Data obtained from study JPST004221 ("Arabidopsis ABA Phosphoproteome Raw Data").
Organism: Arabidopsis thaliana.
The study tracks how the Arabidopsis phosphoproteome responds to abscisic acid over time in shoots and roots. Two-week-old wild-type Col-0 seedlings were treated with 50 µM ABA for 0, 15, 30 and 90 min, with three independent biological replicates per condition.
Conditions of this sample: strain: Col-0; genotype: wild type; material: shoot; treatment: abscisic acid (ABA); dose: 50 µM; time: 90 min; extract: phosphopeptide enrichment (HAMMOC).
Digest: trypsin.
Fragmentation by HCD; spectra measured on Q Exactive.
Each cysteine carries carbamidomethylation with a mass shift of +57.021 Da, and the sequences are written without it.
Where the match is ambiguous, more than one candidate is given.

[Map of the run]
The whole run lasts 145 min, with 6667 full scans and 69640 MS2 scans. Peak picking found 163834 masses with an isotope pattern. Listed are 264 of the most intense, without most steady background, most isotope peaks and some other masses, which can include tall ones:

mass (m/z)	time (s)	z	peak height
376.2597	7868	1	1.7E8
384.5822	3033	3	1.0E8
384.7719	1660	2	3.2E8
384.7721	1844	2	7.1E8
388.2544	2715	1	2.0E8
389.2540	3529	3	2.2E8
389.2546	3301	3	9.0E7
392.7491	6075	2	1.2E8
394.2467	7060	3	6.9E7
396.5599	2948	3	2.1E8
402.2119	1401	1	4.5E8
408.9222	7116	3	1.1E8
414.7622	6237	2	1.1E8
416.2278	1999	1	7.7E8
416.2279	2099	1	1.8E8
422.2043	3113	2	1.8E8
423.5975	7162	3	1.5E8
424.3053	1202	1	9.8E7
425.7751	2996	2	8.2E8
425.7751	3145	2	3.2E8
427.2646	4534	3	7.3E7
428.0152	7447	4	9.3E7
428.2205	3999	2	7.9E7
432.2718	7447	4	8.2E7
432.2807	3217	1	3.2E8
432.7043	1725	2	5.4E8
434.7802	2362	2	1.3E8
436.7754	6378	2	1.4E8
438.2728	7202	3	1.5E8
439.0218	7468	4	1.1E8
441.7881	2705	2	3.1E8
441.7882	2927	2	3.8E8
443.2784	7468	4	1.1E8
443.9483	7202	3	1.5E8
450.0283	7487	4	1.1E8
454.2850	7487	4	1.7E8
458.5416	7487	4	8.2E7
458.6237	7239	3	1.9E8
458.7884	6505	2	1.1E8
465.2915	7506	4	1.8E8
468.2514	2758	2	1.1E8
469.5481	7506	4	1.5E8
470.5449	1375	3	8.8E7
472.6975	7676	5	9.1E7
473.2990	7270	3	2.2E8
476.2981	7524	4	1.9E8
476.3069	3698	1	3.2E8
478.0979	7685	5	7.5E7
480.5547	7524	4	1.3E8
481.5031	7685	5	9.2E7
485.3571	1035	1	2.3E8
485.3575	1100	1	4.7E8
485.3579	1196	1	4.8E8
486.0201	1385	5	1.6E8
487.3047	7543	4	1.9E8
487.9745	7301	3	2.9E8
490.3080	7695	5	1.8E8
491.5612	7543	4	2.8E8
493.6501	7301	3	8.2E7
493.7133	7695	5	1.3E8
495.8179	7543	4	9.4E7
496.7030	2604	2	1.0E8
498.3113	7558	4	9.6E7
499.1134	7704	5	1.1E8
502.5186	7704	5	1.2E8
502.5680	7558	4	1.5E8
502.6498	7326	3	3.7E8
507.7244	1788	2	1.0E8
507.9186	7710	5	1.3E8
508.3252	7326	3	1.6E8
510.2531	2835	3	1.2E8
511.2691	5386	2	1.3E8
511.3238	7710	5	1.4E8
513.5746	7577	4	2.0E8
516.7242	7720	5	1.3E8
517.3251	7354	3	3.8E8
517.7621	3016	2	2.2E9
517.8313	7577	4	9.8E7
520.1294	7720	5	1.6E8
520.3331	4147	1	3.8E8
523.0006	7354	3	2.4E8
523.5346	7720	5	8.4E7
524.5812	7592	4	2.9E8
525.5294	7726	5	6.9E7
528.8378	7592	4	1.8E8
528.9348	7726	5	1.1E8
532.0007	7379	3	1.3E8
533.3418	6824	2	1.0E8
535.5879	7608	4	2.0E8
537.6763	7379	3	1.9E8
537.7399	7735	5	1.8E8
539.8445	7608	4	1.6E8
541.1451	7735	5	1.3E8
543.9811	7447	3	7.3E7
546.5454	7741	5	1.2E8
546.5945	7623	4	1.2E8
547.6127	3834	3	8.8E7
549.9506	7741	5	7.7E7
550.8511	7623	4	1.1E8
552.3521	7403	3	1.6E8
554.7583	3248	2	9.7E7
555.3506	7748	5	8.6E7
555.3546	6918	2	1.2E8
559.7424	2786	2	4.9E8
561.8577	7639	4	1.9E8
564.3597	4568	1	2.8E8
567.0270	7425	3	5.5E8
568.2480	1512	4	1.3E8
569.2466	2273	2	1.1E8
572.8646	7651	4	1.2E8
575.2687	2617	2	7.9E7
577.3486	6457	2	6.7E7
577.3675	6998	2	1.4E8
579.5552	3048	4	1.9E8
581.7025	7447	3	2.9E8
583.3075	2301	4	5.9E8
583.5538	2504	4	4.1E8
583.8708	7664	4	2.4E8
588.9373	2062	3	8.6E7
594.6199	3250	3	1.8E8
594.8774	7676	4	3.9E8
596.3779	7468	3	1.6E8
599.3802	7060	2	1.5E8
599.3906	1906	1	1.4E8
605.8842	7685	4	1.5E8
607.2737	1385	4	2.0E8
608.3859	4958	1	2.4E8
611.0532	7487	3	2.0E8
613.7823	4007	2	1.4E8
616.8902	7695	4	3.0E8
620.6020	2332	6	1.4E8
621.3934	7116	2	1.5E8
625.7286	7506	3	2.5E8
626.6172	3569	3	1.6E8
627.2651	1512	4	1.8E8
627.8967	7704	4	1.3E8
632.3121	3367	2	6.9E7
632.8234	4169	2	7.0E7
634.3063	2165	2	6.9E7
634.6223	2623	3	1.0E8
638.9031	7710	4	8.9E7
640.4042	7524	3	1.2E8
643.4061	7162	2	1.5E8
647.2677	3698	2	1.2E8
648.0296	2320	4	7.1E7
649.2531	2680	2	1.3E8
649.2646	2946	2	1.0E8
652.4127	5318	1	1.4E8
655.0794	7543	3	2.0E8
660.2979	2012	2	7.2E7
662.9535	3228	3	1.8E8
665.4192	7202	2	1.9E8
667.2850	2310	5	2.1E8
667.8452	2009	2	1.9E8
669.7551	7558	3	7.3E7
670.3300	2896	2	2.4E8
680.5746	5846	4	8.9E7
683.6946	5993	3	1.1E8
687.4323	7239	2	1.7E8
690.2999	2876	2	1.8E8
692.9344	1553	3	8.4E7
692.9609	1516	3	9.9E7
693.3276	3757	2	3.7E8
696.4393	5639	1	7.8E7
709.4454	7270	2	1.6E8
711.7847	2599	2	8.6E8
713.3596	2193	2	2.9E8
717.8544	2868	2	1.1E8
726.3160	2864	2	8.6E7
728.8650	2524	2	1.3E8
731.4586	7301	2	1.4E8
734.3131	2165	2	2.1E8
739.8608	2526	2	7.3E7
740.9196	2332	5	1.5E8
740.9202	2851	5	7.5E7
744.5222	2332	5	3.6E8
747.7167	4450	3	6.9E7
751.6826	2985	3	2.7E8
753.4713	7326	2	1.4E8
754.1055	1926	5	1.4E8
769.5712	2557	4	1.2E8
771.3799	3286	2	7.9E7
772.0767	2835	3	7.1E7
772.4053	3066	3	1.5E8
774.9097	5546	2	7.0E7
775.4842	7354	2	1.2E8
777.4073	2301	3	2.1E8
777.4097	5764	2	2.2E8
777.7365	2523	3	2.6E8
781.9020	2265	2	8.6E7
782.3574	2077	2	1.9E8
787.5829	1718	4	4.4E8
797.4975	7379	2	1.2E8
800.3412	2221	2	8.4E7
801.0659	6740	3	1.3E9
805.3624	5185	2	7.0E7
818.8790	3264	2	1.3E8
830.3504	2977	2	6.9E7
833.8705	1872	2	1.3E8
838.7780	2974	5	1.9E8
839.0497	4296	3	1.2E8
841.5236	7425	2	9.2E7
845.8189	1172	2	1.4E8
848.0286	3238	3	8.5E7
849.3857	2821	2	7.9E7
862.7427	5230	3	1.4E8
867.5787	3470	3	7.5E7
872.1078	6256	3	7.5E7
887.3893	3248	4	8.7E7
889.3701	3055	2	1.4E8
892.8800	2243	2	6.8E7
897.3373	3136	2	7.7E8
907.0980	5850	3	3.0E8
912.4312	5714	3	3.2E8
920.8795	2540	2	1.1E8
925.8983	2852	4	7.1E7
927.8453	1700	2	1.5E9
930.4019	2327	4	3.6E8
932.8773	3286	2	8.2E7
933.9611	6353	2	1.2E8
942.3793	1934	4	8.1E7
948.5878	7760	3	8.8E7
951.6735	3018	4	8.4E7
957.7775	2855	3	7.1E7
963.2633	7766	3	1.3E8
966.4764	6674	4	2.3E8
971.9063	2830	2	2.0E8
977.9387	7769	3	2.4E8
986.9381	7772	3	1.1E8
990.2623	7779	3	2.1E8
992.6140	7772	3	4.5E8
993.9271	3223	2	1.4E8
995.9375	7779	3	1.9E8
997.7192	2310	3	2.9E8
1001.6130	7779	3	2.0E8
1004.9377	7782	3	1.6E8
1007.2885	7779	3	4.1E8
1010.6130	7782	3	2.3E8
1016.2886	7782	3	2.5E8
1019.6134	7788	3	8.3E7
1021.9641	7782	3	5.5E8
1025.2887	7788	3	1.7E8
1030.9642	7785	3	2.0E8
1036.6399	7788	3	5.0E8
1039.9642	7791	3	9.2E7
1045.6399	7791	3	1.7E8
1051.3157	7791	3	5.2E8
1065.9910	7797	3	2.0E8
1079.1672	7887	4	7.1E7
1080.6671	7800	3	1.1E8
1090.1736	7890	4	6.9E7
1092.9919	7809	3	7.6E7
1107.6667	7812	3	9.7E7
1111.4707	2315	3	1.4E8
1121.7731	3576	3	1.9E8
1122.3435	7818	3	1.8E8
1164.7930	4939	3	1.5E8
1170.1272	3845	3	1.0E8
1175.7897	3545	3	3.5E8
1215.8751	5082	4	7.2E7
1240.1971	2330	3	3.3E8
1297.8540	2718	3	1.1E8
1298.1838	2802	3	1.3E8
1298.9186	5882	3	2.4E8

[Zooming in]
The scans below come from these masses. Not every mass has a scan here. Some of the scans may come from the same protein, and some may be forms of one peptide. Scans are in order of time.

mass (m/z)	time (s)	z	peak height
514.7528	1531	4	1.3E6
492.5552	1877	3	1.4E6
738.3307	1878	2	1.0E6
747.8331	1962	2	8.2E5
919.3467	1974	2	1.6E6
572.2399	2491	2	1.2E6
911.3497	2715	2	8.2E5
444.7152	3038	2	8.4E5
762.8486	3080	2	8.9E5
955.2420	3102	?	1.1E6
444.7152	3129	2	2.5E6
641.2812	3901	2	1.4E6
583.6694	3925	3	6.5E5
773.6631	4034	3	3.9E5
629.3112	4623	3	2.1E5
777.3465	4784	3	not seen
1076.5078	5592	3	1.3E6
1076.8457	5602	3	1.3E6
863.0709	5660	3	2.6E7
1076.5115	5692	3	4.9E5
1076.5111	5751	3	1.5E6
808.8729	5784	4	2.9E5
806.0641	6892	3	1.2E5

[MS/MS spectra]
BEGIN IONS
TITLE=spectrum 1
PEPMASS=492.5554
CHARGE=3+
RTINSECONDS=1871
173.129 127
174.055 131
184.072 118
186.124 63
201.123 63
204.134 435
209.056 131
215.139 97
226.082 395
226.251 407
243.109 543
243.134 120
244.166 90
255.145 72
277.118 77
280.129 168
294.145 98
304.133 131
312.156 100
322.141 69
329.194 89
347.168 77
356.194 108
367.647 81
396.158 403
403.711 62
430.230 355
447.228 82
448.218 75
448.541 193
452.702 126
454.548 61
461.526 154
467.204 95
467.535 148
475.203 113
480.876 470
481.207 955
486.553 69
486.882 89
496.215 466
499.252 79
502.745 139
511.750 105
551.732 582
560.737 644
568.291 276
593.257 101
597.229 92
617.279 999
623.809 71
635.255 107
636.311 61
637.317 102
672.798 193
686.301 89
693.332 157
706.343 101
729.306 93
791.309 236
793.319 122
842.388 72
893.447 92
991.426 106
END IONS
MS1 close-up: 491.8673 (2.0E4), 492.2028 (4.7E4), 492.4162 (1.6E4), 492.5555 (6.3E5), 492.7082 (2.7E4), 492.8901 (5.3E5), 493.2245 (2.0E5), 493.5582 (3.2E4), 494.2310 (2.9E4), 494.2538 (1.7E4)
Best hit: NQLESIGHS(ph)PEGK
Confidence: near certain, 99%
Source protein: Prolamin-like domain-containing protein (AN1_LOCUS24443, A0A654G7U9)
Peak assignments: 204.13: y2 | 430.23: y4 | 597.23: y5 | 367.65: y6^2+ | 791.31: y7 | 396.16: y7^2+ | 452.70: y8^2+ | 991.43: y9 | 496.22: y9^2+ | 560.74: y10^2+ | 617.28: y11^2+ | 243.11: b2 | 356.19: b3 | 186.12: y2-H2O | 499.25: y5-H3PO4 | 636.31: y6-H3PO4 | 693.33: y7-H3PO4 | 347.17: y7-H3PO4^2+ | 403.71: y8-H3PO4^2+ | 893.45: y9-H3PO4 | 447.23: y9-H3PO4^2+ | 511.75: y10-H3PO4^2+ | 551.73: y10-H2O^2+ | 568.29: y11-H3PO4^2+ | 672.80: y12-NH3^2+ | 226.08: b2-NH3 | 486.55: p-H2O^3+ | 486.88: p-NH3^3+ | 173.13: int SI-CO | 201.12: int SI | 215.14: int LE-CO | 243.13: int LE

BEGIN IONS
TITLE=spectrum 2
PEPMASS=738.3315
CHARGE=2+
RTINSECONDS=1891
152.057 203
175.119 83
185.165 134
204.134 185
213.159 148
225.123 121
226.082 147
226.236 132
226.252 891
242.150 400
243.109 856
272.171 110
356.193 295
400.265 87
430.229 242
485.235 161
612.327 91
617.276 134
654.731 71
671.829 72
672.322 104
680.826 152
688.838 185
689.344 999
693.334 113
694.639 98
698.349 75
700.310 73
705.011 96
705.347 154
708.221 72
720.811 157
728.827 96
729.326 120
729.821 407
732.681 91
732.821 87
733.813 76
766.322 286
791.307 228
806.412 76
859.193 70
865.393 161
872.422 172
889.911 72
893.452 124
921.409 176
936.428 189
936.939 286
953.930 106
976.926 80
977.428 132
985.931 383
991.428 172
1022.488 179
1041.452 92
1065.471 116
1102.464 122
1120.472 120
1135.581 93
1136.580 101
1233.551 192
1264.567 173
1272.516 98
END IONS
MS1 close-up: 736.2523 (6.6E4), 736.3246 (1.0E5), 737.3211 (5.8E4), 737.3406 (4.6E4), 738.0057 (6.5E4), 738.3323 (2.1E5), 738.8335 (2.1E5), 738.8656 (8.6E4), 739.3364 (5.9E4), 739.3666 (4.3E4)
Same neutral mass as scan 1, at another charge and at about the same time. Shared peaks include scan 1's b2, b3, y2, y4, y7, y9 and y11^2+.
Best hit: NQLESIGHS(ph)PEGK
Confidence: near certain, 99%
Source protein: Prolamin-like domain-containing protein (AN1_LOCUS24443, A0A654G7U9)
Peak assignments: 204.13: y2 | 430.23: y4 | 791.31: y7 | 991.43: y9 | 1120.47: y10 | 1233.55: y11 | 617.28: y11^2+ | 243.11: b2 | 356.19: b3 | 485.24: b4 | 1272.52: b11 | 693.33: y7-H3PO4 | 806.41: y8-H3PO4 | 893.45: y9-H3PO4 | 1022.49: y10-H3PO4 | 1102.46: y10-H2O | 1135.58: y11-H3PO4 | 226.08: b2-NH3 | 689.34: p-H3PO4^2+ | 729.33: p-H2O^2+ | 729.82: p-NH3^2+ | 242.15: int QL | 1136.58: y11-H3PO4 isotope

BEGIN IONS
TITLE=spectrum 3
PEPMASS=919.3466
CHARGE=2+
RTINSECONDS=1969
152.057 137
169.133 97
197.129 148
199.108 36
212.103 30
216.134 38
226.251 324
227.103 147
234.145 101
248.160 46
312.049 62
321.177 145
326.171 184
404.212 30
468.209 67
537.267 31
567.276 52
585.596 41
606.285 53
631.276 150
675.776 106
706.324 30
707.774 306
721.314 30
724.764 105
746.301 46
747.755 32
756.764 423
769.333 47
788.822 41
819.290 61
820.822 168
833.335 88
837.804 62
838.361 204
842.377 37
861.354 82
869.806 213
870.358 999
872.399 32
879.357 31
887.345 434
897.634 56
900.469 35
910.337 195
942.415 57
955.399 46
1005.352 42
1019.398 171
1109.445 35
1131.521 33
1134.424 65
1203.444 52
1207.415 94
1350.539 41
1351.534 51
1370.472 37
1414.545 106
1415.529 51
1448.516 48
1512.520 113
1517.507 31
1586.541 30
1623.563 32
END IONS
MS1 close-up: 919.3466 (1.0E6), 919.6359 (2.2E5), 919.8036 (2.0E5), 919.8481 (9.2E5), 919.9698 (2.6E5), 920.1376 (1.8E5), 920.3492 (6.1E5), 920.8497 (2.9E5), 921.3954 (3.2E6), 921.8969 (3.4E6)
Best hit: VPEPNS(ph)DGESDYM(ox)SSK
Confidence: near certain, 99%
Source protein: MJK13.10 protein (MJK13.10, Q9LE10)
Peak assignments: 234.15: y2 | 321.18: y3 | 468.21: y4 | 631.28: y5 | 746.30: y6 | 833.34: y7 | 1019.40: y9 | 1134.42: y10 | 1512.52: y13 | 756.76: y13^2+ | 869.81: y15^2+ | 197.13: b2 | 326.17: b3 | 537.27: b5 | 819.29: b7 | 1005.35: b9 | 1207.42: b11 | 1370.47: b12 | 1517.51: b13 | 216.13: y2-H2O | 404.21: y4-CH4SO | 567.28: y5-CH4SO | 769.33: y7-CH4SO | 955.40: y9-CH4SO | 1203.44: y11-H3PO4 | 1414.55: y13-H3PO4 | 1448.52: y13-CH4SO | 707.77: y13-H3PO4^2+ | 724.76: y13-CH4SO^2+ | 747.76: y13-H2O^2+ | 1623.56: y14-H2O | 820.82: y15-H3PO4^2+ | 606.29: b6-H3PO4 | 721.31: b7-H3PO4 | 1109.45: b11-H3PO4 | 1586.54: b14-H2O | 169.13: a2 | 870.36: p-H3PO4^2+ | 887.35: p-CH4SO^2+ | 910.34: p-H2O^2+ | 199.11: int PE-CO | 212.10: int PN | 227.10: int PE

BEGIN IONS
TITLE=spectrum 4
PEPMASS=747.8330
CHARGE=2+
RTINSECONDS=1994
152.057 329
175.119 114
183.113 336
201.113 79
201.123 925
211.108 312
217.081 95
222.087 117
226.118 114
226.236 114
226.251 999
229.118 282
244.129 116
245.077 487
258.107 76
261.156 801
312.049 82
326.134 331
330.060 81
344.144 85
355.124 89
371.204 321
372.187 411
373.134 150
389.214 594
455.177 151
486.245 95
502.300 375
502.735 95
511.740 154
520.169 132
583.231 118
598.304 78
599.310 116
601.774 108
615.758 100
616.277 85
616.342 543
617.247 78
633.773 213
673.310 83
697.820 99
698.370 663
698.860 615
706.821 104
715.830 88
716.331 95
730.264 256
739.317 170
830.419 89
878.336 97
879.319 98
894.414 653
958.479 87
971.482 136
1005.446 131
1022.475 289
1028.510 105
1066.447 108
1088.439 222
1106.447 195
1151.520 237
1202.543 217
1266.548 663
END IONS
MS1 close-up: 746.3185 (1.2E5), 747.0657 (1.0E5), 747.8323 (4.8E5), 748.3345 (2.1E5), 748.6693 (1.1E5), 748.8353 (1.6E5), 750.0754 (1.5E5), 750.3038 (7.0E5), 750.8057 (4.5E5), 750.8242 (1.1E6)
Best hit: EVDEQM(ox)MNIQNK
Confidence: very likely, 85%
Alternatives: EVDEQMM(ox)NIQNK (long shot, 15%)
Same sequence; the site is what is uncertain.
Source protein: Tubulin beta-4 chain (TUBB4, P24636)
Peak assignments under the best match: 261.16: y2 | 389.21: y3 | 502.30: y4 | 616.34: y5 | 894.41: y7 | 1022.48: y8 | 511.74: y8^2+ | 1151.52: y9 | 1266.55: y10 | 633.77: y10^2+ | 229.12: b2 | 344.14: b3 | 879.32: b7 | 1106.45: b9 | 244.13: y2-NH3 | 371.20: y3-H2O | 372.19: y3-NH3 | 599.31: y5-NH3 | 830.42: y7-CH4SO | 958.48: y8-CH4SO | 1005.45: y8-NH3 | 1202.54: y10-CH4SO | 601.77: y10-CH4SO^2+ | 211.11: b2-H2O | 326.13: b3-H2O | 455.18: b4-H2O | 583.23: b5-H2O | 730.26: b6-H2O | 1088.44: b9-H2O | 201.12: a2 | 715.83: p-CH4SO^2+ | 739.32: p-NH3^2+ | 217.08: int DE-CO | 245.08: int DE | 258.11: int EQ | 355.12: int DEQ-H2O | 373.13: int DEQ | 520.17: int DEQM(ox) | 716.33: p-CH4SO^2+ isotope

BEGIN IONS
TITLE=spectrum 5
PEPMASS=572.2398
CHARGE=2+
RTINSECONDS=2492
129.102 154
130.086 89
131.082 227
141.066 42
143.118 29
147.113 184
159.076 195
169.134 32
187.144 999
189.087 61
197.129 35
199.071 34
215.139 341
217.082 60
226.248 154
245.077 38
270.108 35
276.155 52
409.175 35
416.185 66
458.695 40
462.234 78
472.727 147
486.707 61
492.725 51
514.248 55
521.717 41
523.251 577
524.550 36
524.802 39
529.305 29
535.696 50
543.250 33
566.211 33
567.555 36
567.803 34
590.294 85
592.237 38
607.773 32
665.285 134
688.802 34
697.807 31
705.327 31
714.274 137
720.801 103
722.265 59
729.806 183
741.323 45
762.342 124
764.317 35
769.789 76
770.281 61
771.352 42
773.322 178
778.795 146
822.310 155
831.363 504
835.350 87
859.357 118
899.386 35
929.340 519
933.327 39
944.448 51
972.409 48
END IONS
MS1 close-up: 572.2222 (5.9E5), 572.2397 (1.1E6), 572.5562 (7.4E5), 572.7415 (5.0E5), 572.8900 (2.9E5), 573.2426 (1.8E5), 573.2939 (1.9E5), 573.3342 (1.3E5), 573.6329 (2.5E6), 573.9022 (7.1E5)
Best hit: TLS(ph)GDQWEK
Confidence: near certain, 99%
Source protein: DUF1005 family protein (DUF1005) (At4g29310, Q9M0F0)
Peak assignments: 147.11: y1 | 276.16: y2 | 462.23: y3 | 590.29: y4 | 705.33: y5 | 762.34: y6 | 929.34: y7 | 521.72: y8^2+ | 215.14: b2 | 129.10: y1-H2O | 130.09: y1-NH3 | 831.36: y7-H3PO4 | 416.19: y7-H3PO4^2+ | 944.45: y8-H3PO4 | 472.73: y8-H3PO4^2+ | 197.13: b2-H2O | 899.39: b8-H3PO4 | 187.14: a2 | 523.25: p-H3PO4^2+

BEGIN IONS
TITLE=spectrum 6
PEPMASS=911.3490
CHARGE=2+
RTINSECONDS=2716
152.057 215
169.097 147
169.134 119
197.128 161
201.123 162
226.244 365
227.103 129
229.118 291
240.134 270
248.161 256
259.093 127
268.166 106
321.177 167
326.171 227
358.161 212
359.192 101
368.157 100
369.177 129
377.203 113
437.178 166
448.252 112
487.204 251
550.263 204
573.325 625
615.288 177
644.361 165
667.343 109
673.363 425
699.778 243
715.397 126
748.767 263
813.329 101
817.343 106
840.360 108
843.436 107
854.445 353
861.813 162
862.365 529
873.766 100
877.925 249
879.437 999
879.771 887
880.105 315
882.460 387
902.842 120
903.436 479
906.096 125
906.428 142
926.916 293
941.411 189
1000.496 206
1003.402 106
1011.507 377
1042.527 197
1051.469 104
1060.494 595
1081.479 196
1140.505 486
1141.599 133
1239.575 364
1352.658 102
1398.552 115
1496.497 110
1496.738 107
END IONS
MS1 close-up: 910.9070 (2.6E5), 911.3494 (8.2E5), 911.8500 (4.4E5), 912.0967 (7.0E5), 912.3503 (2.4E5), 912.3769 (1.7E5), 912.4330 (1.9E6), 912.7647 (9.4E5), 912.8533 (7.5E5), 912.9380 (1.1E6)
Relative to scan 3, the neutral mass is about 16.00 Da lighter. The peaks in common include scan 3's b2, b3 and y3. Shifted by that mass, divided by the ion's charge: that scan's y7 to 817.34, y9 to 1003.40, y13^2+ to 748.77, y15^2+ to 861.81.
Best hit: VPEPNS(ph)DGESDYMSSK
Confidence: very likely, 90%
Source protein: MJK13.10 protein (MJK13.10, Q9LE10)
Peak assignments: 321.18: y3 | 817.34: y7 | 1003.40: y9 | 748.77: y13^2+ | 861.81: y15^2+ | 197.13: b2 | 326.17: b3 | 1398.55: y13-H3PO4 | 699.78: y13-H3PO4^2+ | 169.13: a2 | 862.37: p-H3PO4^2+ | 902.84: p-NH3^2+

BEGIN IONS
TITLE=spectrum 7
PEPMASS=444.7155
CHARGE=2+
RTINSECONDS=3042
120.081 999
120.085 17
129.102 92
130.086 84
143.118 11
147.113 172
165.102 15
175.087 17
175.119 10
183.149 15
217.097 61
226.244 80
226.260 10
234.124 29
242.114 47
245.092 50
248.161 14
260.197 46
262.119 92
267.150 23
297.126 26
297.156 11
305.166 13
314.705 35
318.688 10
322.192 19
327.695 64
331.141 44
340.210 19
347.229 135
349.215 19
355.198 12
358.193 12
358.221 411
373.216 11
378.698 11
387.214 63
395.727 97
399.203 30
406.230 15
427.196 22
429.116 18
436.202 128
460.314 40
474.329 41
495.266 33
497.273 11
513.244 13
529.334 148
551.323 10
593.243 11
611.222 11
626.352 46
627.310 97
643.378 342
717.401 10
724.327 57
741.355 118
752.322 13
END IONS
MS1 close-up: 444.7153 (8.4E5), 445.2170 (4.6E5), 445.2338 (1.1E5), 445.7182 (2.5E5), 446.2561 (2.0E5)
Best hit: FNS(ph)LSLK
Confidence: toss-up, 40%
Alternatives: FNS(ph)ISLK (toss-up, 40%); FNS(ph)LSIK (long shot, 20%)
The I/L forms fit the peaks equally well.
Source protein: Calcium-dependent protein kinase 7 (CPK7, Q38873) (or a close relative)
Peak assignments under the best match: 147.11: y1 | 260.20: y2 | 347.23: y3 | 460.31: y4 | 627.31: y5 | 741.36: y6 | 262.12: b2 | 429.12: b3 | 129.10: y1-H2O | 130.09: y1-NH3 | 529.33: y5-H3PO4 | 643.38: y6-H3PO4 | 724.33: y6-NH3 | 322.19: y6-H3PO4^2+ | 245.09: b2-NH3 | 331.14: b3-H3PO4 | 611.22: b5-H2O | 234.12: a2 | 395.73: p-H3PO4^2+ | 436.20: p-NH3^2+ | 120.08: immonium F

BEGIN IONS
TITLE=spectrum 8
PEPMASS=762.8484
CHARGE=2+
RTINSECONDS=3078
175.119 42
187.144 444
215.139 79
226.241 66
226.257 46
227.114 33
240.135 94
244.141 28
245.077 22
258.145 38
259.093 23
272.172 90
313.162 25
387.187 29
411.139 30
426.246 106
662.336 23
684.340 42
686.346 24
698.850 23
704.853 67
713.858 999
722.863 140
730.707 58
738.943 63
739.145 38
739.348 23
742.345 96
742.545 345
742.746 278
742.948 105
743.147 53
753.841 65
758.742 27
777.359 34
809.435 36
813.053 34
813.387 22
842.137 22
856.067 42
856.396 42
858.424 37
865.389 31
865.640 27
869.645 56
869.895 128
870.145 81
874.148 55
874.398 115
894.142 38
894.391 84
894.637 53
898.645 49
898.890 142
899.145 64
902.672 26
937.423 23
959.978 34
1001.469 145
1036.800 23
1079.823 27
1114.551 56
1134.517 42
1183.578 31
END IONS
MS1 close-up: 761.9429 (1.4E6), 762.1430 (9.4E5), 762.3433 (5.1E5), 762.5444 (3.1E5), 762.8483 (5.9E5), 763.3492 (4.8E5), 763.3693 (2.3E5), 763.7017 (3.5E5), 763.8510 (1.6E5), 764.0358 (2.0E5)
Best hit: SRS(ph)LPSGFTYSSR
Confidence: very likely, 85%
Source protein: DUF1005 family protein (DUF1005) (At4g29310, Q9M0F0)
Peak assignments: 175.12: y1 | 1001.47: y9 | 1114.55: y10 | 244.14: b2 | 411.14: b3 | 742.35: y6-H2O | 1183.58: y11-H3PO4 | 227.11: b2-NH3 | 313.16: b3-H3PO4 | 426.25: b4-H3PO4 | 894.39: b8-H2O | 713.86: p-H3PO4^2+ | 753.84: p-H2O^2+

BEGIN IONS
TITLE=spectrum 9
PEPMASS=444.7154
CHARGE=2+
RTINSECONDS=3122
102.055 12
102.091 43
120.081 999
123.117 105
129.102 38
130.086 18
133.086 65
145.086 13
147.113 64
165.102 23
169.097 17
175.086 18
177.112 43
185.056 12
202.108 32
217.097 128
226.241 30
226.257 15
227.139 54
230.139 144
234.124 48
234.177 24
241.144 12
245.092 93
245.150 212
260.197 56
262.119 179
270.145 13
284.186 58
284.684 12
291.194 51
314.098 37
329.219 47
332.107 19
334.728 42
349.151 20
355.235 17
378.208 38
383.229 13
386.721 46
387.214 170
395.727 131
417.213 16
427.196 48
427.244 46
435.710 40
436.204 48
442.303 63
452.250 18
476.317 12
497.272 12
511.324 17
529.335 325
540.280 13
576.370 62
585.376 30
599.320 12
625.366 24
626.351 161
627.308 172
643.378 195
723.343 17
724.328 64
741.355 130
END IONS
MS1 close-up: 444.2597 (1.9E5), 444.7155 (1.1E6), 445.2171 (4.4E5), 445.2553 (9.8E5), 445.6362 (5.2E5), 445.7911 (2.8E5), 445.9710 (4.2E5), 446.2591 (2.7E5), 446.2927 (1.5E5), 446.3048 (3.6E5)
Best hit: FNSLS(ph)LK
Confidence: toss-up, 40%
Alternatives: FNSIS(ph)LK (toss-up, 40%); FNSLS(ph)IK (long shot, 20%)
The I/L forms fit the peaks equally well.
Source protein: Calcium-dependent protein kinase 7 (CPK7, Q38873) (or a close relative)
Peak assignments under the best match: 147.11: y1 | 260.20: y2 | 427.20: y3 | 540.28: y4 | 627.31: y5 | 741.36: y6 | 262.12: b2 | 349.15: b3 | 129.10: y1-H2O | 130.09: y1-NH3 | 329.22: y3-H3PO4 | 442.30: y4-H3PO4 | 529.34: y5-H3PO4 | 643.38: y6-H3PO4 | 723.34: y6-H2O | 724.33: y6-NH3 | 245.09: b2-NH3 | 234.12: a2 | 395.73: p-H3PO4^2+ | 435.71: p-H2O^2+ | 436.20: p-NH3^2+ | 120.08: immonium F

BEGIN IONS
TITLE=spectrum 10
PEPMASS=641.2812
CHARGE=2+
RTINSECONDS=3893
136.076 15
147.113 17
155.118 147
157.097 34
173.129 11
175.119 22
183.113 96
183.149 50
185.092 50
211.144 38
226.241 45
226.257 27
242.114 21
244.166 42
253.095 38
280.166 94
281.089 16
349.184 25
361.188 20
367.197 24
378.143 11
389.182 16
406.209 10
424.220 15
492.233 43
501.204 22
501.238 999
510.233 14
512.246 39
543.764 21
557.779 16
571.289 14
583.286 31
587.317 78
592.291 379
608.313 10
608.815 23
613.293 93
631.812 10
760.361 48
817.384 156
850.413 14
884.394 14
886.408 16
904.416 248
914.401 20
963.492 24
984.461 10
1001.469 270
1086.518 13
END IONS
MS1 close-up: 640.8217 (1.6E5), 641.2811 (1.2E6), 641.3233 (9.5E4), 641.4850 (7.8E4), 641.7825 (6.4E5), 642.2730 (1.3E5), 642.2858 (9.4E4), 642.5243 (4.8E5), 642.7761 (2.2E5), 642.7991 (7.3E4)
Best hit: S(ph)LPSGFTYSSR
Confidence: near certain, 99%
Source protein: DUF1005 family protein (DUF1005) (At4g29310, Q9M0F0)
Peak assignments: 175.12: y1 | 349.18: y3 | 512.25: y4 | 613.29: y5 | 760.36: y6 | 817.38: y7 | 904.42: y8 | 1001.47: y9 | 501.24: y9^2+ | 557.78: y10^2+ | 281.09: b2 | 378.14: b3 | 886.41: y8-H2O | 492.23: y9-H2O^2+ | 183.11: b2-H3PO4 | 280.17: b3-H3PO4 | 367.20: b4-H3PO4 | 424.22: b5-H3PO4 | 571.29: b6-H3PO4 | 253.10: a2 | 592.29: p-H3PO4^2+ | 157.10: int PS-CO | 183.15: int LP-CO | 185.09: int PS | 211.14: int LP | 242.11: int PSG | 389.18: int PSGF | 136.08: immonium Y

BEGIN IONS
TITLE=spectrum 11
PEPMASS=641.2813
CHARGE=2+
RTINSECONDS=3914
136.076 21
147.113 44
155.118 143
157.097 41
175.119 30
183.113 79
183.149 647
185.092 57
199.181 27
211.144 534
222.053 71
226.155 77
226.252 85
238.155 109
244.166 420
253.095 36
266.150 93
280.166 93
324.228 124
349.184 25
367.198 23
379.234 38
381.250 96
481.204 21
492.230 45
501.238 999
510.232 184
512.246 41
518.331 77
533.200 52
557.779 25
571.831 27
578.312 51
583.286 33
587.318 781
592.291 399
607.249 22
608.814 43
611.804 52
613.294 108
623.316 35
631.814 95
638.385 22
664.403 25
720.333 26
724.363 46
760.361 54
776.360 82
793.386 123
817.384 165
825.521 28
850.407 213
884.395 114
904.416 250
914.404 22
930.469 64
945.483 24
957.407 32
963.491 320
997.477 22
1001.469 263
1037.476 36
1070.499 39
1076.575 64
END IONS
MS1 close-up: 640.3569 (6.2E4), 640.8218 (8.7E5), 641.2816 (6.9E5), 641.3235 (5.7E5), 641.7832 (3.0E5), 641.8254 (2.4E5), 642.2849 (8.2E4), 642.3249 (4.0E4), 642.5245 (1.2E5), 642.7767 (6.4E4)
Same precursor as scan 10 and at about the same time. The peaks in common include that scan's y4, y5, y6, y7, y8, y9, y9^2+ and y10^2+.
Best hit: S(ph)LPSGFTYSSR
Confidence: near certain, 99%
Source protein: DUF1005 family protein (DUF1005) (At4g29310, Q9M0F0)
Peak assignments: 175.12: y1 | 349.18: y3 | 512.25: y4 | 613.29: y5 | 760.36: y6 | 817.38: y7 | 904.42: y8 | 1001.47: y9 | 501.24: y9^2+ | 557.78: y10^2+ | 492.23: y9-H2O^2+ | 183.11: b2-H3PO4 | 280.17: b3-H3PO4 | 367.20: b4-H3PO4 | 253.10: a2 | 592.29: p-H3PO4^2+ | 136.08: immonium Y

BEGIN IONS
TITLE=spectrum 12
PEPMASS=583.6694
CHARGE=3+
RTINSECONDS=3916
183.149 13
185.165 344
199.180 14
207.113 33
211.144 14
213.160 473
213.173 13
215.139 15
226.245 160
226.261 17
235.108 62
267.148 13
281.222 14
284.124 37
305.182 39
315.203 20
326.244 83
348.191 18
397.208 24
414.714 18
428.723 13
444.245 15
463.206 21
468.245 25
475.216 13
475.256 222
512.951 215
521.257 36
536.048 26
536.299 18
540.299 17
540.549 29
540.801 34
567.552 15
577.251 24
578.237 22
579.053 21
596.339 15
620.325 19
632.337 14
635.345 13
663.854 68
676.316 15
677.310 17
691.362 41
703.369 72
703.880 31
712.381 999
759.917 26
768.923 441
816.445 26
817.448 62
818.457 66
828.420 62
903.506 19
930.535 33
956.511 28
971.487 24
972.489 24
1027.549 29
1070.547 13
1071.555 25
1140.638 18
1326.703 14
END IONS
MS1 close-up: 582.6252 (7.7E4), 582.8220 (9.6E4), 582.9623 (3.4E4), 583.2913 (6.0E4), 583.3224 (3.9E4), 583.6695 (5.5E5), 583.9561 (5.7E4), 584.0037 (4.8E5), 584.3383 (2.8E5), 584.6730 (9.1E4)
Best hit: LVLPGELAKHAVSEGTK
Confidence: near certain, 99%
Source protein: Histone H2B.3 (At2g28720, Q9SI96) (or a close relative)
Peak assignments: 305.18: y3 | 521.26: y5 | 620.33: y6 | 691.36: y7 | 828.42: y8 | 414.71: y8^2+ | 956.51: y9 | 1027.55: y10 | 1140.64: y11 | 635.35: y12^2+ | 1326.70: y13 | 663.85: y13^2+ | 712.38: y14^2+ | 475.26: y14^3+ | 768.92: y15^2+ | 512.95: y15^3+ | 818.46: y16^2+ | 213.16: b2 | 326.24: b3 | 703.37: y14-H2O^2+ | 759.92: y15-H2O^2+ | 185.17: a2 | 183.15: int LP-CO | 211.14: int LP | 284.12: int PGE | 397.21: int LPGE | 468.25: int PGELA | 596.34: int PGELAK

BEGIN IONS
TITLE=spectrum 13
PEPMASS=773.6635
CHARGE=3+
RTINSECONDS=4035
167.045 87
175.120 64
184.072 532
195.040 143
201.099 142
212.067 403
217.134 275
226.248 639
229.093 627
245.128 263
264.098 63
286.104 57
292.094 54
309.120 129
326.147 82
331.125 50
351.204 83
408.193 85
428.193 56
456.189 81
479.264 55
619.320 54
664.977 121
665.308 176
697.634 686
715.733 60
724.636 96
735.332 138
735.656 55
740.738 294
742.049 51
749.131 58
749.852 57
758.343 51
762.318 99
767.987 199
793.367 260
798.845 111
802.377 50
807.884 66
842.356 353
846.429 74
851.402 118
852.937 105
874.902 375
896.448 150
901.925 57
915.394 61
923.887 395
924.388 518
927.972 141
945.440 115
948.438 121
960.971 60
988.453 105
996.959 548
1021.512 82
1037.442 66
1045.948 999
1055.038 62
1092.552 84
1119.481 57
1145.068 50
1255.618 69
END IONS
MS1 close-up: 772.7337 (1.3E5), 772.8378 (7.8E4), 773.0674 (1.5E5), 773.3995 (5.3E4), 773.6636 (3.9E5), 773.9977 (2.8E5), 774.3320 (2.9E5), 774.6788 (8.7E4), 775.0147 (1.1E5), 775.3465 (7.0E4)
Best hit: NNPFYSNEYATTDRS(ph)GAGFK
Confidence: likely, 70%
Alternatives: NNPFYSNEYAT(ph)TDRSGAGFK (long shot, 15%); NNPFYSNEYATT(ph)DRSGAGFK (long shot, 15%)
Same sequence; the site is what is uncertain.
Source protein: Calcium-dependent protein kinase 7 (CPK7, Q38873)
Peak assignments under the best match: 351.20: y3 | 479.26: y5 | 1119.48: y10 | 798.85: y14^2+ | 842.36: y15^2+ | 923.89: y16^2+ | 1045.95: y18^2+ | 697.63: y18^3+ | 229.09: b2 | 326.15: b3 | 1021.51: y10-H3PO4 | 1092.55: y11-H3PO4 | 1255.62: y12-H3PO4 | 749.85: y14-H3PO4^2+ | 793.37: y15-H3PO4^2+ | 874.90: y16-H3PO4^2+ | 948.44: y17-H3PO4^2+ | 996.96: y18-H3PO4^2+ | 1037.44: y18-NH3^2+ | 212.07: b2-NH3 | 309.12: b3-NH3 | 456.19: b4-NH3 | 201.10: a2 | 767.99: p-NH3^3+ | 217.13: int PF-CO | 245.13: int PF | 331.13: int SNE | 408.19: int PFY | 924.39: y16^2+ isotope

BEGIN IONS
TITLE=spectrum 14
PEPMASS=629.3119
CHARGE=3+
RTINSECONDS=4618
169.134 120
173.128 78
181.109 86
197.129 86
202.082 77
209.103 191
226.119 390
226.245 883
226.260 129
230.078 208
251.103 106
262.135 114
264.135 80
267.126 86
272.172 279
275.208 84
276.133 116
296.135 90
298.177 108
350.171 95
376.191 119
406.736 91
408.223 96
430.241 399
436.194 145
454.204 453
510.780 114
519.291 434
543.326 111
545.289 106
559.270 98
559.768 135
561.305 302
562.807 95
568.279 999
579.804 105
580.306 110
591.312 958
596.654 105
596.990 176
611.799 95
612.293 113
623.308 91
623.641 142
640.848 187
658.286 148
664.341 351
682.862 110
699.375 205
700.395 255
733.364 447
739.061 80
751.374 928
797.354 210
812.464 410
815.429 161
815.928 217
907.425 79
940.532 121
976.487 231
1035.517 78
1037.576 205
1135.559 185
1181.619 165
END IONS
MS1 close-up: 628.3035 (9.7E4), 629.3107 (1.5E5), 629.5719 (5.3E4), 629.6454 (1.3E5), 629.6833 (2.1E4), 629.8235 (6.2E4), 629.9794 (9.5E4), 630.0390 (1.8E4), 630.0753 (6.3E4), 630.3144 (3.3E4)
Best hit: HASASPLSPQLS(ph)SLGTPR
Confidence: likely, 75%
Alternatives: HASASPLSPQLSS(ph)LGTPR (long shot, 20%)
Same sequence; the site is what is uncertain.
Source protein: F13K23.10 protein (F13K23.10, Q9LPW5)
Peak assignments under the best match: 272.17: y2 | 430.24: y4 | 543.33: y5 | 797.35: y7 | 1135.56: y10 | 568.28: y10^2+ | 611.80: y11^2+ | 209.10: b2 | 296.14: b3 | 454.20: b5 | 276.13: b6^2+ | 664.34: b7 | 751.37: b8 | 376.19: b8^2+ | 976.49: b10 | 545.29: b11^2+ | 699.38: y7-H3PO4 | 812.46: y8-H3PO4 | 406.74: y8-H3PO4^2+ | 1037.58: y10-H3PO4 | 519.29: y10-H3PO4^2+ | 559.27: y10-H2O^2+ | 559.77: y10-NH3^2+ | 562.81: y11-H3PO4^2+ | 436.19: b5-H2O | 267.13: b6-H2O^2+ | 733.36: b8-H2O | 579.80: b12-H3PO4^2+ | 181.11: a2 | 596.65: p-H3PO4^3+ | 623.31: p-H2O^3+ | 623.64: p-NH3^3+ | 226.12: int PQ | 298.18: int SPL | 580.31: b12-H3PO4^2+ isotope | 596.99: p-H3PO4^3+ isotope

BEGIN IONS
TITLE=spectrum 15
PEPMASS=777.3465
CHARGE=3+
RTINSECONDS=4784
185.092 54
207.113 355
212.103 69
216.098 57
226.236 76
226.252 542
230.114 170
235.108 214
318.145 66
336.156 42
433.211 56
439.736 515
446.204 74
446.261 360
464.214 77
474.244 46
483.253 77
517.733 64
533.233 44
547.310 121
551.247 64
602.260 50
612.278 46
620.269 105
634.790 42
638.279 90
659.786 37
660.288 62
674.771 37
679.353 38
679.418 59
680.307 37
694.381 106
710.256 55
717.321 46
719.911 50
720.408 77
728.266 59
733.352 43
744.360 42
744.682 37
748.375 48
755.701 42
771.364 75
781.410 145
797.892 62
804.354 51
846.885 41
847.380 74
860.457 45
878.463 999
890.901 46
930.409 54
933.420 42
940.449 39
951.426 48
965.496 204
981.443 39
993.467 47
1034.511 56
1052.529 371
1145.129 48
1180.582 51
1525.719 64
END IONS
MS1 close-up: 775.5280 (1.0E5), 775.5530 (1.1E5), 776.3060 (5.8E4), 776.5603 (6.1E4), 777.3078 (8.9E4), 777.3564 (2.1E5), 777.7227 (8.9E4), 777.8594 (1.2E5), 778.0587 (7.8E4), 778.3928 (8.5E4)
Best hit: SFTQSSPS(ph)FTQSSPSFTPTTK
Confidence: very likely, 85%
Alternatives: SFTQSSPSFT(ph)QSSPSFTPTTK (long shot, 15%)
Same sequence; the site is what is uncertain.
Source protein: ATPase, vacuolar ER assembly factor, Vma12 (At5g52980, A0A654GAG5)
Peak assignments under the best match: 446.26: y4 | 547.31: y5 | 694.38: y6 | 781.41: y7 | 878.46: y8 | 439.74: y8^2+ | 965.50: y9 | 483.25: y9^2+ | 1052.53: y10 | 1180.58: y11 | 846.89: y15^2+ | 235.11: b2 | 336.16: b3 | 464.21: b4 | 551.25: b5 | 638.28: b6 | 860.46: y8-H2O | 474.24: y9-H2O^2+ | 1034.51: y10-H2O | 797.89: y15-H3PO4^2+ | 318.15: b3-H2O | 446.20: b4-H2O | 533.23: b5-H2O | 620.27: b6-H2O | 717.32: b7-H2O | 804.35: b8-H3PO4 | 951.43: b9-H3PO4 | 207.11: a2 | 744.68: p-H3PO4^3+ | 185.09: int SP | 212.10: int TQ-H2O | 216.10: int QS | 230.11: int TQ | 433.21: int PSFT | 728.27: int PS(ph)FTQS | 847.38: y15^2+ isotope

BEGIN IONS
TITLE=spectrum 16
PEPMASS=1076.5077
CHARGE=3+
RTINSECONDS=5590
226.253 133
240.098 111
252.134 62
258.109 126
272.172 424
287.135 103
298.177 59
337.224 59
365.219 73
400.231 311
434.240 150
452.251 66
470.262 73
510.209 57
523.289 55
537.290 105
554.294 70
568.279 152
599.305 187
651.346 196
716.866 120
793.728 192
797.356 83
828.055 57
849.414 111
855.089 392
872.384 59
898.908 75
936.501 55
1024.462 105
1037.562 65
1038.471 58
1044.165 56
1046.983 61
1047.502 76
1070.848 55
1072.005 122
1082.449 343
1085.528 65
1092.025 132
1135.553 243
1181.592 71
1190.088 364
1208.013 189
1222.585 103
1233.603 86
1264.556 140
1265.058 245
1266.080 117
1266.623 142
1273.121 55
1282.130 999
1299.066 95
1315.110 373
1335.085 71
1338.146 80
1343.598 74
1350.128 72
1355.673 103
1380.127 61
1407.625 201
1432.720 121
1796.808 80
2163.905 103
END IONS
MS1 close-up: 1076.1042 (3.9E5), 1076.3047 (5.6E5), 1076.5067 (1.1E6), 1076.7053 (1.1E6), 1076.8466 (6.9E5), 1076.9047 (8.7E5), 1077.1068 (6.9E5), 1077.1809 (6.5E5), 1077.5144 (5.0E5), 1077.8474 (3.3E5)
Best hit: VLEQEPEM(ox)LPCHASASPLSPQLSSLGT(ph)PR
Confidence: likely, 80%
Alternatives: VLEQEPEM(ox)LPCHASASPLSPQLS(ph)SLGTPR (long shot, 5%); VLEQEPEM(ox)LPCHASASPLSPQLSS(ph)LGTPR (long shot, 5%)
Same sequence; the site is what is uncertain.
Source protein: F13K23.10 protein (F13K23.10, Q9LPW5)
Peak assignments under the best match: 272.17: y2 | 510.21: y4 | 797.36: y7 | 1135.55: y10 | 568.28: y10^2+ | 1222.59: y11 | 1432.72: y13 | 716.87: y13^2+ | 1072.01: y20^2+ | 1315.11: y24^2+ | 470.26: b4 | 599.31: b5 | 1085.53: b9 | 1046.98: b19^2+ | 452.25: b4-H2O | 1038.47: b19-NH3^2+ | 298.18: int SPL | 523.29: int PLSPQ

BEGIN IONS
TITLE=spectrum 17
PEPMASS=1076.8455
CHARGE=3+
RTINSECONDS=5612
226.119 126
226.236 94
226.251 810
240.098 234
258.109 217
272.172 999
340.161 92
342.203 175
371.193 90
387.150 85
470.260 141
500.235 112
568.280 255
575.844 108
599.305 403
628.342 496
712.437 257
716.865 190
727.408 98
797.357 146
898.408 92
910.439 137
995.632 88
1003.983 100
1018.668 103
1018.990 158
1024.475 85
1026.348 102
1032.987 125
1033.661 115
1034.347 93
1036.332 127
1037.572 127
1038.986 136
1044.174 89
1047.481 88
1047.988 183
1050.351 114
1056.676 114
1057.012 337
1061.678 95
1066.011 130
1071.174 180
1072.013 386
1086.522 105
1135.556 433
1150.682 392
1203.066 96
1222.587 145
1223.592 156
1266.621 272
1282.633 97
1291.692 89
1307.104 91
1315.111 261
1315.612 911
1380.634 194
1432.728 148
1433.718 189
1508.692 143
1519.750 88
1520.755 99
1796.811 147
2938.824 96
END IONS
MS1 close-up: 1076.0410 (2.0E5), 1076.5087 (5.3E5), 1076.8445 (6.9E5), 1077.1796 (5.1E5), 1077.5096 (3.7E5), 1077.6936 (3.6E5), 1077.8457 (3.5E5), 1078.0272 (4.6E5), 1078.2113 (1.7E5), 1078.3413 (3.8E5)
Best hit: VLEQEPEM(ox)LPCHASASPLSPQLSSLGT(ph)PR via the M+1 peak
Confidence: toss-up, 40%
Alternatives: VLEQEPEM(ox)LPCHASASPLSPQLSS(ph)LGTPR via the M+1 peak (long shot, 30%); VLEQEPEM(ox)LPCHASASPLSPQLS(ph)SLGTPR via the M+1 peak (long shot, 15%)
Same sequence; the site is what is uncertain.
Source protein: F13K23.10 protein (F13K23.10, Q9LPW5)
Peak assignments under the best match: 272.17: y2 | 797.36: y7 | 910.44: y8 | 1135.56: y10 | 568.28: y10^2+ | 1222.59: y11 | 1432.73: y13 | 716.87: y13^2+ | 1519.75: y14 | 1072.01: y20^2+ | 1315.11: y24^2+ | 342.20: b3 | 470.26: b4 | 599.31: b5 | 898.41: b16^2+ | 1037.57: y10-H3PO4 | 1086.52: b20-H2O^2+ | 371.19: int LEQ | 387.15: int EQE | 500.24: int LEQE | 1223.59: y11 isotope | 1315.61: y24^2+ isotope | 1520.76: y14 isotope

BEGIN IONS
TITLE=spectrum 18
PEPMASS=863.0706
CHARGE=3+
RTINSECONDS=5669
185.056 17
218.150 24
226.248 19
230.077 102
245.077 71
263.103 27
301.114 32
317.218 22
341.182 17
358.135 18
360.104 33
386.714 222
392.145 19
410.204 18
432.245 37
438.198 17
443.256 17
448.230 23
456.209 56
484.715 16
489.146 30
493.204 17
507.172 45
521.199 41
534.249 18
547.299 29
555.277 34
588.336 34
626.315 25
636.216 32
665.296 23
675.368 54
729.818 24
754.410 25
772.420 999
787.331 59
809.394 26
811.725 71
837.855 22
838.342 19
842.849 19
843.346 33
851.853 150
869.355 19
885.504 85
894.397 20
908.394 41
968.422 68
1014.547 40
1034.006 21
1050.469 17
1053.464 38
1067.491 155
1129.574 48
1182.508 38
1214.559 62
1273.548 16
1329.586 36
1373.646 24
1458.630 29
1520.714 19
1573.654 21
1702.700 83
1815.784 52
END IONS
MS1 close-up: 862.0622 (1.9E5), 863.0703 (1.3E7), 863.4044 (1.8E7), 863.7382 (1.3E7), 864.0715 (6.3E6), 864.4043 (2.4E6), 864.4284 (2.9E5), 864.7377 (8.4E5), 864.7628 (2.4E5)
Best hit: not identified
Seems to contain ions of: NNAGYPHNVVFDEDEIPSGVDVAK [z=3] - 218.15: y2 | 317.22: y3 | 432.25: y4 | 588.34: y6 | 675.37: y7 | 772.42: y8 | 885.50: y9 | 1014.55: y10 | 1129.57: y11 | 1373.65: y13 | 1520.71: y14

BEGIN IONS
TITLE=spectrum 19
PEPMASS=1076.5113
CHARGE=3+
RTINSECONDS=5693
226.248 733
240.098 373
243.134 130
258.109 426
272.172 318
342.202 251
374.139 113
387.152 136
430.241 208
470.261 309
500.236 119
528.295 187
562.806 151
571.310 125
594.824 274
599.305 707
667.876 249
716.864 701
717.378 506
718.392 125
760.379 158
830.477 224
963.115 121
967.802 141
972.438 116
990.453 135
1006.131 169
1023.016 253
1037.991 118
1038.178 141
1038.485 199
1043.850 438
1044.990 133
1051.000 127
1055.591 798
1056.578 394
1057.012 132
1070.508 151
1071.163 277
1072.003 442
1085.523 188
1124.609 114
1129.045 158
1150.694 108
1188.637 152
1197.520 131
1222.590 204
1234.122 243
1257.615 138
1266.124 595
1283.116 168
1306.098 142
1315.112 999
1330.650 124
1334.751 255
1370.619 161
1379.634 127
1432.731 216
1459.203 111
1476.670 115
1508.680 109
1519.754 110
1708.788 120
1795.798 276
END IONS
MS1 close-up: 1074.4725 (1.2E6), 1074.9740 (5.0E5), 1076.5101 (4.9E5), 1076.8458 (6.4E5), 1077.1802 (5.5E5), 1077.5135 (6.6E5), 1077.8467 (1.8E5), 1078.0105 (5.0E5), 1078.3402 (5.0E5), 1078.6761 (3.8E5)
Best hit: VLEQEPEM(ox)LPCHASASPLS(ph)PQLSSLGTPR
Confidence: near certain, 99%
Source protein: F13K23.10 protein (F13K23.10, Q9LPW5)
Peak assignments: 272.17: y2 | 430.24: y4 | 830.48: y8 | 1055.59: y10 | 528.30: y10^2+ | 1222.59: y11 | 1432.73: y13 | 716.86: y13^2+ | 1519.75: y14 | 760.38: y14^2+ | 1072.00: y20^2+ | 1315.11: y24^2+ | 1379.63: y25^2+ | 342.20: b3 | 470.26: b4 | 599.31: b5 | 972.44: b8 | 1085.52: b9 | 1795.80: b16 | 1124.61: y11-H3PO4 | 562.81: y11-H3PO4^2+ | 1334.75: y13-H3PO4 | 667.88: y13-H3PO4^2+ | 1023.02: y20-H3PO4^2+ | 1266.12: y24-H3PO4^2+ | 1283.12: y24-CH4SO^2+ | 1306.10: y24-H2O^2+ | 1330.65: y25-H3PO4^2+ | 1370.62: y25-H2O^2+ | 1459.20: y27-H3PO4^2+ | 1037.99: b19-H3PO4^2+ | 571.31: a5 | 1043.85: p-H3PO4^3+ | 1070.51: p-H2O^3+ | 240.10: int EQ-H2O | 243.13: int LE | 258.11: int EQ | 374.14: int PEM(ox) | 387.15: int EQE | 500.24: int LEQE | 1038.49: b19-H3PO4^2+ isotope

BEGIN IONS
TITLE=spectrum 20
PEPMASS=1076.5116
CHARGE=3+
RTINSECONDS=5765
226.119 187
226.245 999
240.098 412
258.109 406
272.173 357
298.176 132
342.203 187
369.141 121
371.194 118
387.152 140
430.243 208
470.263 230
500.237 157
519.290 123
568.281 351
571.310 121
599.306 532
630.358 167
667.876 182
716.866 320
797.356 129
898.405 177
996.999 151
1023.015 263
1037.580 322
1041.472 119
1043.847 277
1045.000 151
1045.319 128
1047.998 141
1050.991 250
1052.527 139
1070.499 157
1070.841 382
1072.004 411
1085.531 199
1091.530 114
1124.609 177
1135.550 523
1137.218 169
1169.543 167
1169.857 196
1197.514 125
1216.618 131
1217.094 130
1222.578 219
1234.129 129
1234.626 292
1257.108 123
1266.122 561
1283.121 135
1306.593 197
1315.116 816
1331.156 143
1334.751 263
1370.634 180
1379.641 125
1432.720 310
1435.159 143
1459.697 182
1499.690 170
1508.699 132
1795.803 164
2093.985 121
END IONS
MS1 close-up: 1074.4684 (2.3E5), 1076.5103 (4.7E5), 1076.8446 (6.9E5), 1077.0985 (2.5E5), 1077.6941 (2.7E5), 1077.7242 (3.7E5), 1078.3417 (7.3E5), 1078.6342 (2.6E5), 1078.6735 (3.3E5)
Same precursor as scan 19. A modification may sit on another residue here, which would move the fragments between the two sites. Recurring here: that scan's y2, y4, y11, y13, y13^2+, y20^2+, y24^2+ and y25^2+.
Best hit: VLEQEPEM(ox)LPCHASASPLSPQLS(ph)SLGTPR
Confidence: very likely, 90%
Source protein: F13K23.10 protein (F13K23.10, Q9LPW5)
Peak assignments: 272.17: y2 | 430.24: y4 | 630.36: y6 | 797.36: y7 | 1135.55: y10 | 568.28: y10^2+ | 1222.58: y11 | 1432.72: y13 | 716.87: y13^2+ | 1072.00: y20^2+ | 1315.12: y24^2+ | 1379.64: y25^2+ | 342.20: b3 | 470.26: b4 | 599.31: b5 | 1085.53: b9 | 1795.80: b16 | 898.41: b16^2+ | 1037.58: y10-H3PO4 | 519.29: y10-H3PO4^2+ | 1124.61: y11-H3PO4 | 1334.75: y13-H3PO4 | 667.88: y13-H3PO4^2+ | 1023.02: y20-H3PO4^2+ | 1266.12: y24-H3PO4^2+ | 1283.12: y24-CH4SO^2+ | 1306.59: y24-NH3^2+ | 1370.63: y25-H2O^2+ | 1435.16: y26-NH3^2+ | 1499.69: y27-NH3^2+ | 571.31: a5 | 1043.85: p-H3PO4^3+ | 1070.50: p-H2O^3+ | 1070.84: p-NH3^3+ | 226.12: int PQ | 240.10: int EQ-H2O | 258.11: int EQ | 298.18: int SPL | 369.14: int EQE-H2O | 371.19: int LEQ | 387.15: int EQE | 500.24: int LEQE

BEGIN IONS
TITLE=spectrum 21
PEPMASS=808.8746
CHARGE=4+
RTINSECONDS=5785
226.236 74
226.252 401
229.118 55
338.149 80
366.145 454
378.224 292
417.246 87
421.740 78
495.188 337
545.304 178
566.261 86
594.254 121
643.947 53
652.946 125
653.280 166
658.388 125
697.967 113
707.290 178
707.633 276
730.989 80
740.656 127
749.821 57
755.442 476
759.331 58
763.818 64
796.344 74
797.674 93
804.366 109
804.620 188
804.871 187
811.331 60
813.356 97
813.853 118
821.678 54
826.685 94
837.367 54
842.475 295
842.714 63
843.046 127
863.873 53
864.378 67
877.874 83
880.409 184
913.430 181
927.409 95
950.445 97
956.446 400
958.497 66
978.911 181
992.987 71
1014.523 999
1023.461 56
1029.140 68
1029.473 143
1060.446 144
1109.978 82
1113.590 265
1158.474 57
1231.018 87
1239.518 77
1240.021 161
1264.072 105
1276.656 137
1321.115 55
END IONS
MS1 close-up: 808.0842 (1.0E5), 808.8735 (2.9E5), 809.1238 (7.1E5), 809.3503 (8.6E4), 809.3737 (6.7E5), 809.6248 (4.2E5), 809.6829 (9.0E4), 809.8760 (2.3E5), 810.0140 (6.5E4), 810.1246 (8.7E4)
Best hit: FW(diox)EVICDEHGIDHTGQYVGDSPLQLER
Confidence: very likely, 90%
Source protein: Tubulin beta-4 chain (TUBB4, P24636)
Peak assignments: 417.25: y3 | 545.30: y4 | 658.39: y5 | 755.44: y6 | 378.22: y6^2+ | 842.48: y7 | 421.74: y7^2+ | 1014.52: y9 | 1113.59: y10 | 1276.66: y11 | 992.99: y18^2+ | 842.71: y22^3+ | 880.41: y23^3+ | 913.43: y24^3+ | 956.45: y25^3+ | 1029.14: y26^3+ | 366.15: b2 | 495.19: b3 | 594.25: b4 | 978.91: b16^2+ | 652.95: b16^3+ | 1060.45: b17^2+ | 1109.98: b18^2+ | 759.33: b19^3+ | 797.67: b20^3+ | 1239.52: b21^2+ | 826.69: b21^3+ | 338.15: a2 | 566.26: a4 | 804.37: p-H2O^4+ | 804.62: p-NH3^4+ | 229.12: int EV | 653.28: b16^3+ isotope | 804.87: p-NH3^4+ isotope | 843.05: y22^3+ isotope | 1029.47: y26^3+ isotope | 1240.02: b21^2+ isotope

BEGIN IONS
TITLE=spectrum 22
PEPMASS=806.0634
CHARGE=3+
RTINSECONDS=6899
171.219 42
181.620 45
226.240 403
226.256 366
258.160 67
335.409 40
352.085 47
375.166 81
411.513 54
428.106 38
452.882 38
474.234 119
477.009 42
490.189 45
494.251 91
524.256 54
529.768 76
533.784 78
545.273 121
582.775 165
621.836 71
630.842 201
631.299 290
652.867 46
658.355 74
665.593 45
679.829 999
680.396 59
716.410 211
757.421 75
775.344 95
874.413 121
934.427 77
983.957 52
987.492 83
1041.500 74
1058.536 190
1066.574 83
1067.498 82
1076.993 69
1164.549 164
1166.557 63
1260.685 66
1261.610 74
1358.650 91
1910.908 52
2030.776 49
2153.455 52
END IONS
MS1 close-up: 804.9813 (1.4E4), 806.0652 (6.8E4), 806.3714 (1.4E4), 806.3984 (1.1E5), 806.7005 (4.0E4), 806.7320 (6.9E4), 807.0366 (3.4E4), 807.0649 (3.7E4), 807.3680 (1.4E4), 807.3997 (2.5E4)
Best hit: VWDPYNVLAPPPPSS(ph)PPLFSR
Confidence: likely, 75%
Alternatives: VWDPYNVLAPPPPS(ph)SPPLFSR (long shot, 15%)
Same sequence; the site is what is uncertain.
Source protein: F13K23.10 protein (F13K23.10, Q9LPW5)
Peak assignments under the best match: 716.41: y6 | 1067.50: y9 | 1164.55: y10 | 582.78: y10^2+ | 1261.61: y11 | 631.30: y11^2+ | 1358.65: y12 | 679.83: y12^2+ | 775.34: b6 | 874.41: b7 | 987.49: b8 | 1058.54: b9 | 1066.57: y10-H3PO4 | 533.78: y10-H3PO4^2+ | 1260.69: y12-H3PO4 | 630.84: y12-H3PO4^2+ | 1041.50: b9-NH3 | 258.16: a2 | 375.17: int PYN | 474.23: int PYNV | 658.36: int PYNVLA

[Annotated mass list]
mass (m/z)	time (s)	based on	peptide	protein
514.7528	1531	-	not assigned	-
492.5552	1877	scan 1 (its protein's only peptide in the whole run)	NQLESIGHS(ph)PEGK	Prolamin-like domain-containing protein (A0A654G7U9) (rests on one peptide)
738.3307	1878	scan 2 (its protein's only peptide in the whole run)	NQLESIGHS(ph)PEGK	Prolamin-like domain-containing protein (A0A654G7U9) (rests on one peptide)
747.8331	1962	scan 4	EVDEQM(ox)MNIQNK (site uncertain)	TUBB4
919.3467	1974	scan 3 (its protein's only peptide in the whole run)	VPEPNS(ph)DGESDYM(ox)SSK	MJK13.10 (rests on one peptide)
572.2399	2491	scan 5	TLS(ph)GDQWEK	DUF1005 family protein (DUF1005) (Q9M0F0)
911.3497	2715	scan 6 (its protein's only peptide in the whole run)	VPEPNS(ph)DGESDYMSSK	MJK13.10 (rests on one peptide)
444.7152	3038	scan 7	FNS(ph)LSLK (I or L uncertain)	CPK7 (or a close relative)
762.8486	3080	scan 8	SRS(ph)LPSGFTYSSR	DUF1005 family protein (DUF1005) (Q9M0F0)
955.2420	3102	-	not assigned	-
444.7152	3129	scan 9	FNSLS(ph)LK (I or L uncertain)	CPK7 (or a close relative)
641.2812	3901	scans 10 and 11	S(ph)LPSGFTYSSR	DUF1005 family protein (DUF1005) (Q9M0F0)
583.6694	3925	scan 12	LVLPGELAKHAVSEGTK	At2g28720 (or a close relative)
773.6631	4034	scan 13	NNPFYSNEYATTDRS(ph)GAGFK (site uncertain)	CPK7
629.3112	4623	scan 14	HASASPLSPQLS(ph)SLGTPR (site uncertain)	F13K23.10
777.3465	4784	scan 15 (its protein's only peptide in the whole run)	SFTQSSPS(ph)FTQSSPSFTPTTK (site uncertain)	ATPase, vacuolar ER assembly factor, Vma12 (A0A654GAG5) (rests on one peptide)
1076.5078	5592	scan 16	VLEQEPEM(ox)LPCHASASPLSPQLSSLGT(ph)PR (site uncertain)	F13K23.10
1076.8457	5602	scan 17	VLEQEPEM(ox)LPCHASASPLSPQLSSLGT(ph)PR via the M+1 peak (site uncertain)	F13K23.10
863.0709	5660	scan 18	not assigned	-
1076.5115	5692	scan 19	VLEQEPEM(ox)LPCHASASPLS(ph)PQLSSLGTPR	F13K23.10
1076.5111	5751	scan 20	VLEQEPEM(ox)LPCHASASPLSPQLS(ph)SLGTPR	F13K23.10
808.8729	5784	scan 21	FW(diox)EVICDEHGIDHTGQYVGDSPLQLER	TUBB4
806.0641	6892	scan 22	VWDPYNVLAPPPPSS(ph)PPLFSR (site uncertain)	F13K23.10

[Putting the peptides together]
- Scans 4 and 21: 2 peptides of Tubulin beta-4 chain (TUBB4, P24636). These scans cover residues 20-46 and 325-336 of its 444 residues.
- Scans 5, 8, 10 and 11: 3 peptides of DUF1005 family protein (DUF1005) (At4g29310, Q9M0F0). These scans cover residues 200-212 and 218-226 of its 424 residues.
- Scans 7, 9 and 13: 2 peptides of Calcium-dependent protein kinase 7 (CPK7, Q38873). These scans cover residues 24-43 and 516-522 of its 535 residues. 1 of the peptides could also come from a close relative.
- Scans 14, 16, 17, 19, 20 and 22: 3 peptides of F13K23.10 protein (F13K23.10, Q9LPW5). These scans cover residues 53-81 and 88-108 of its 567 residues.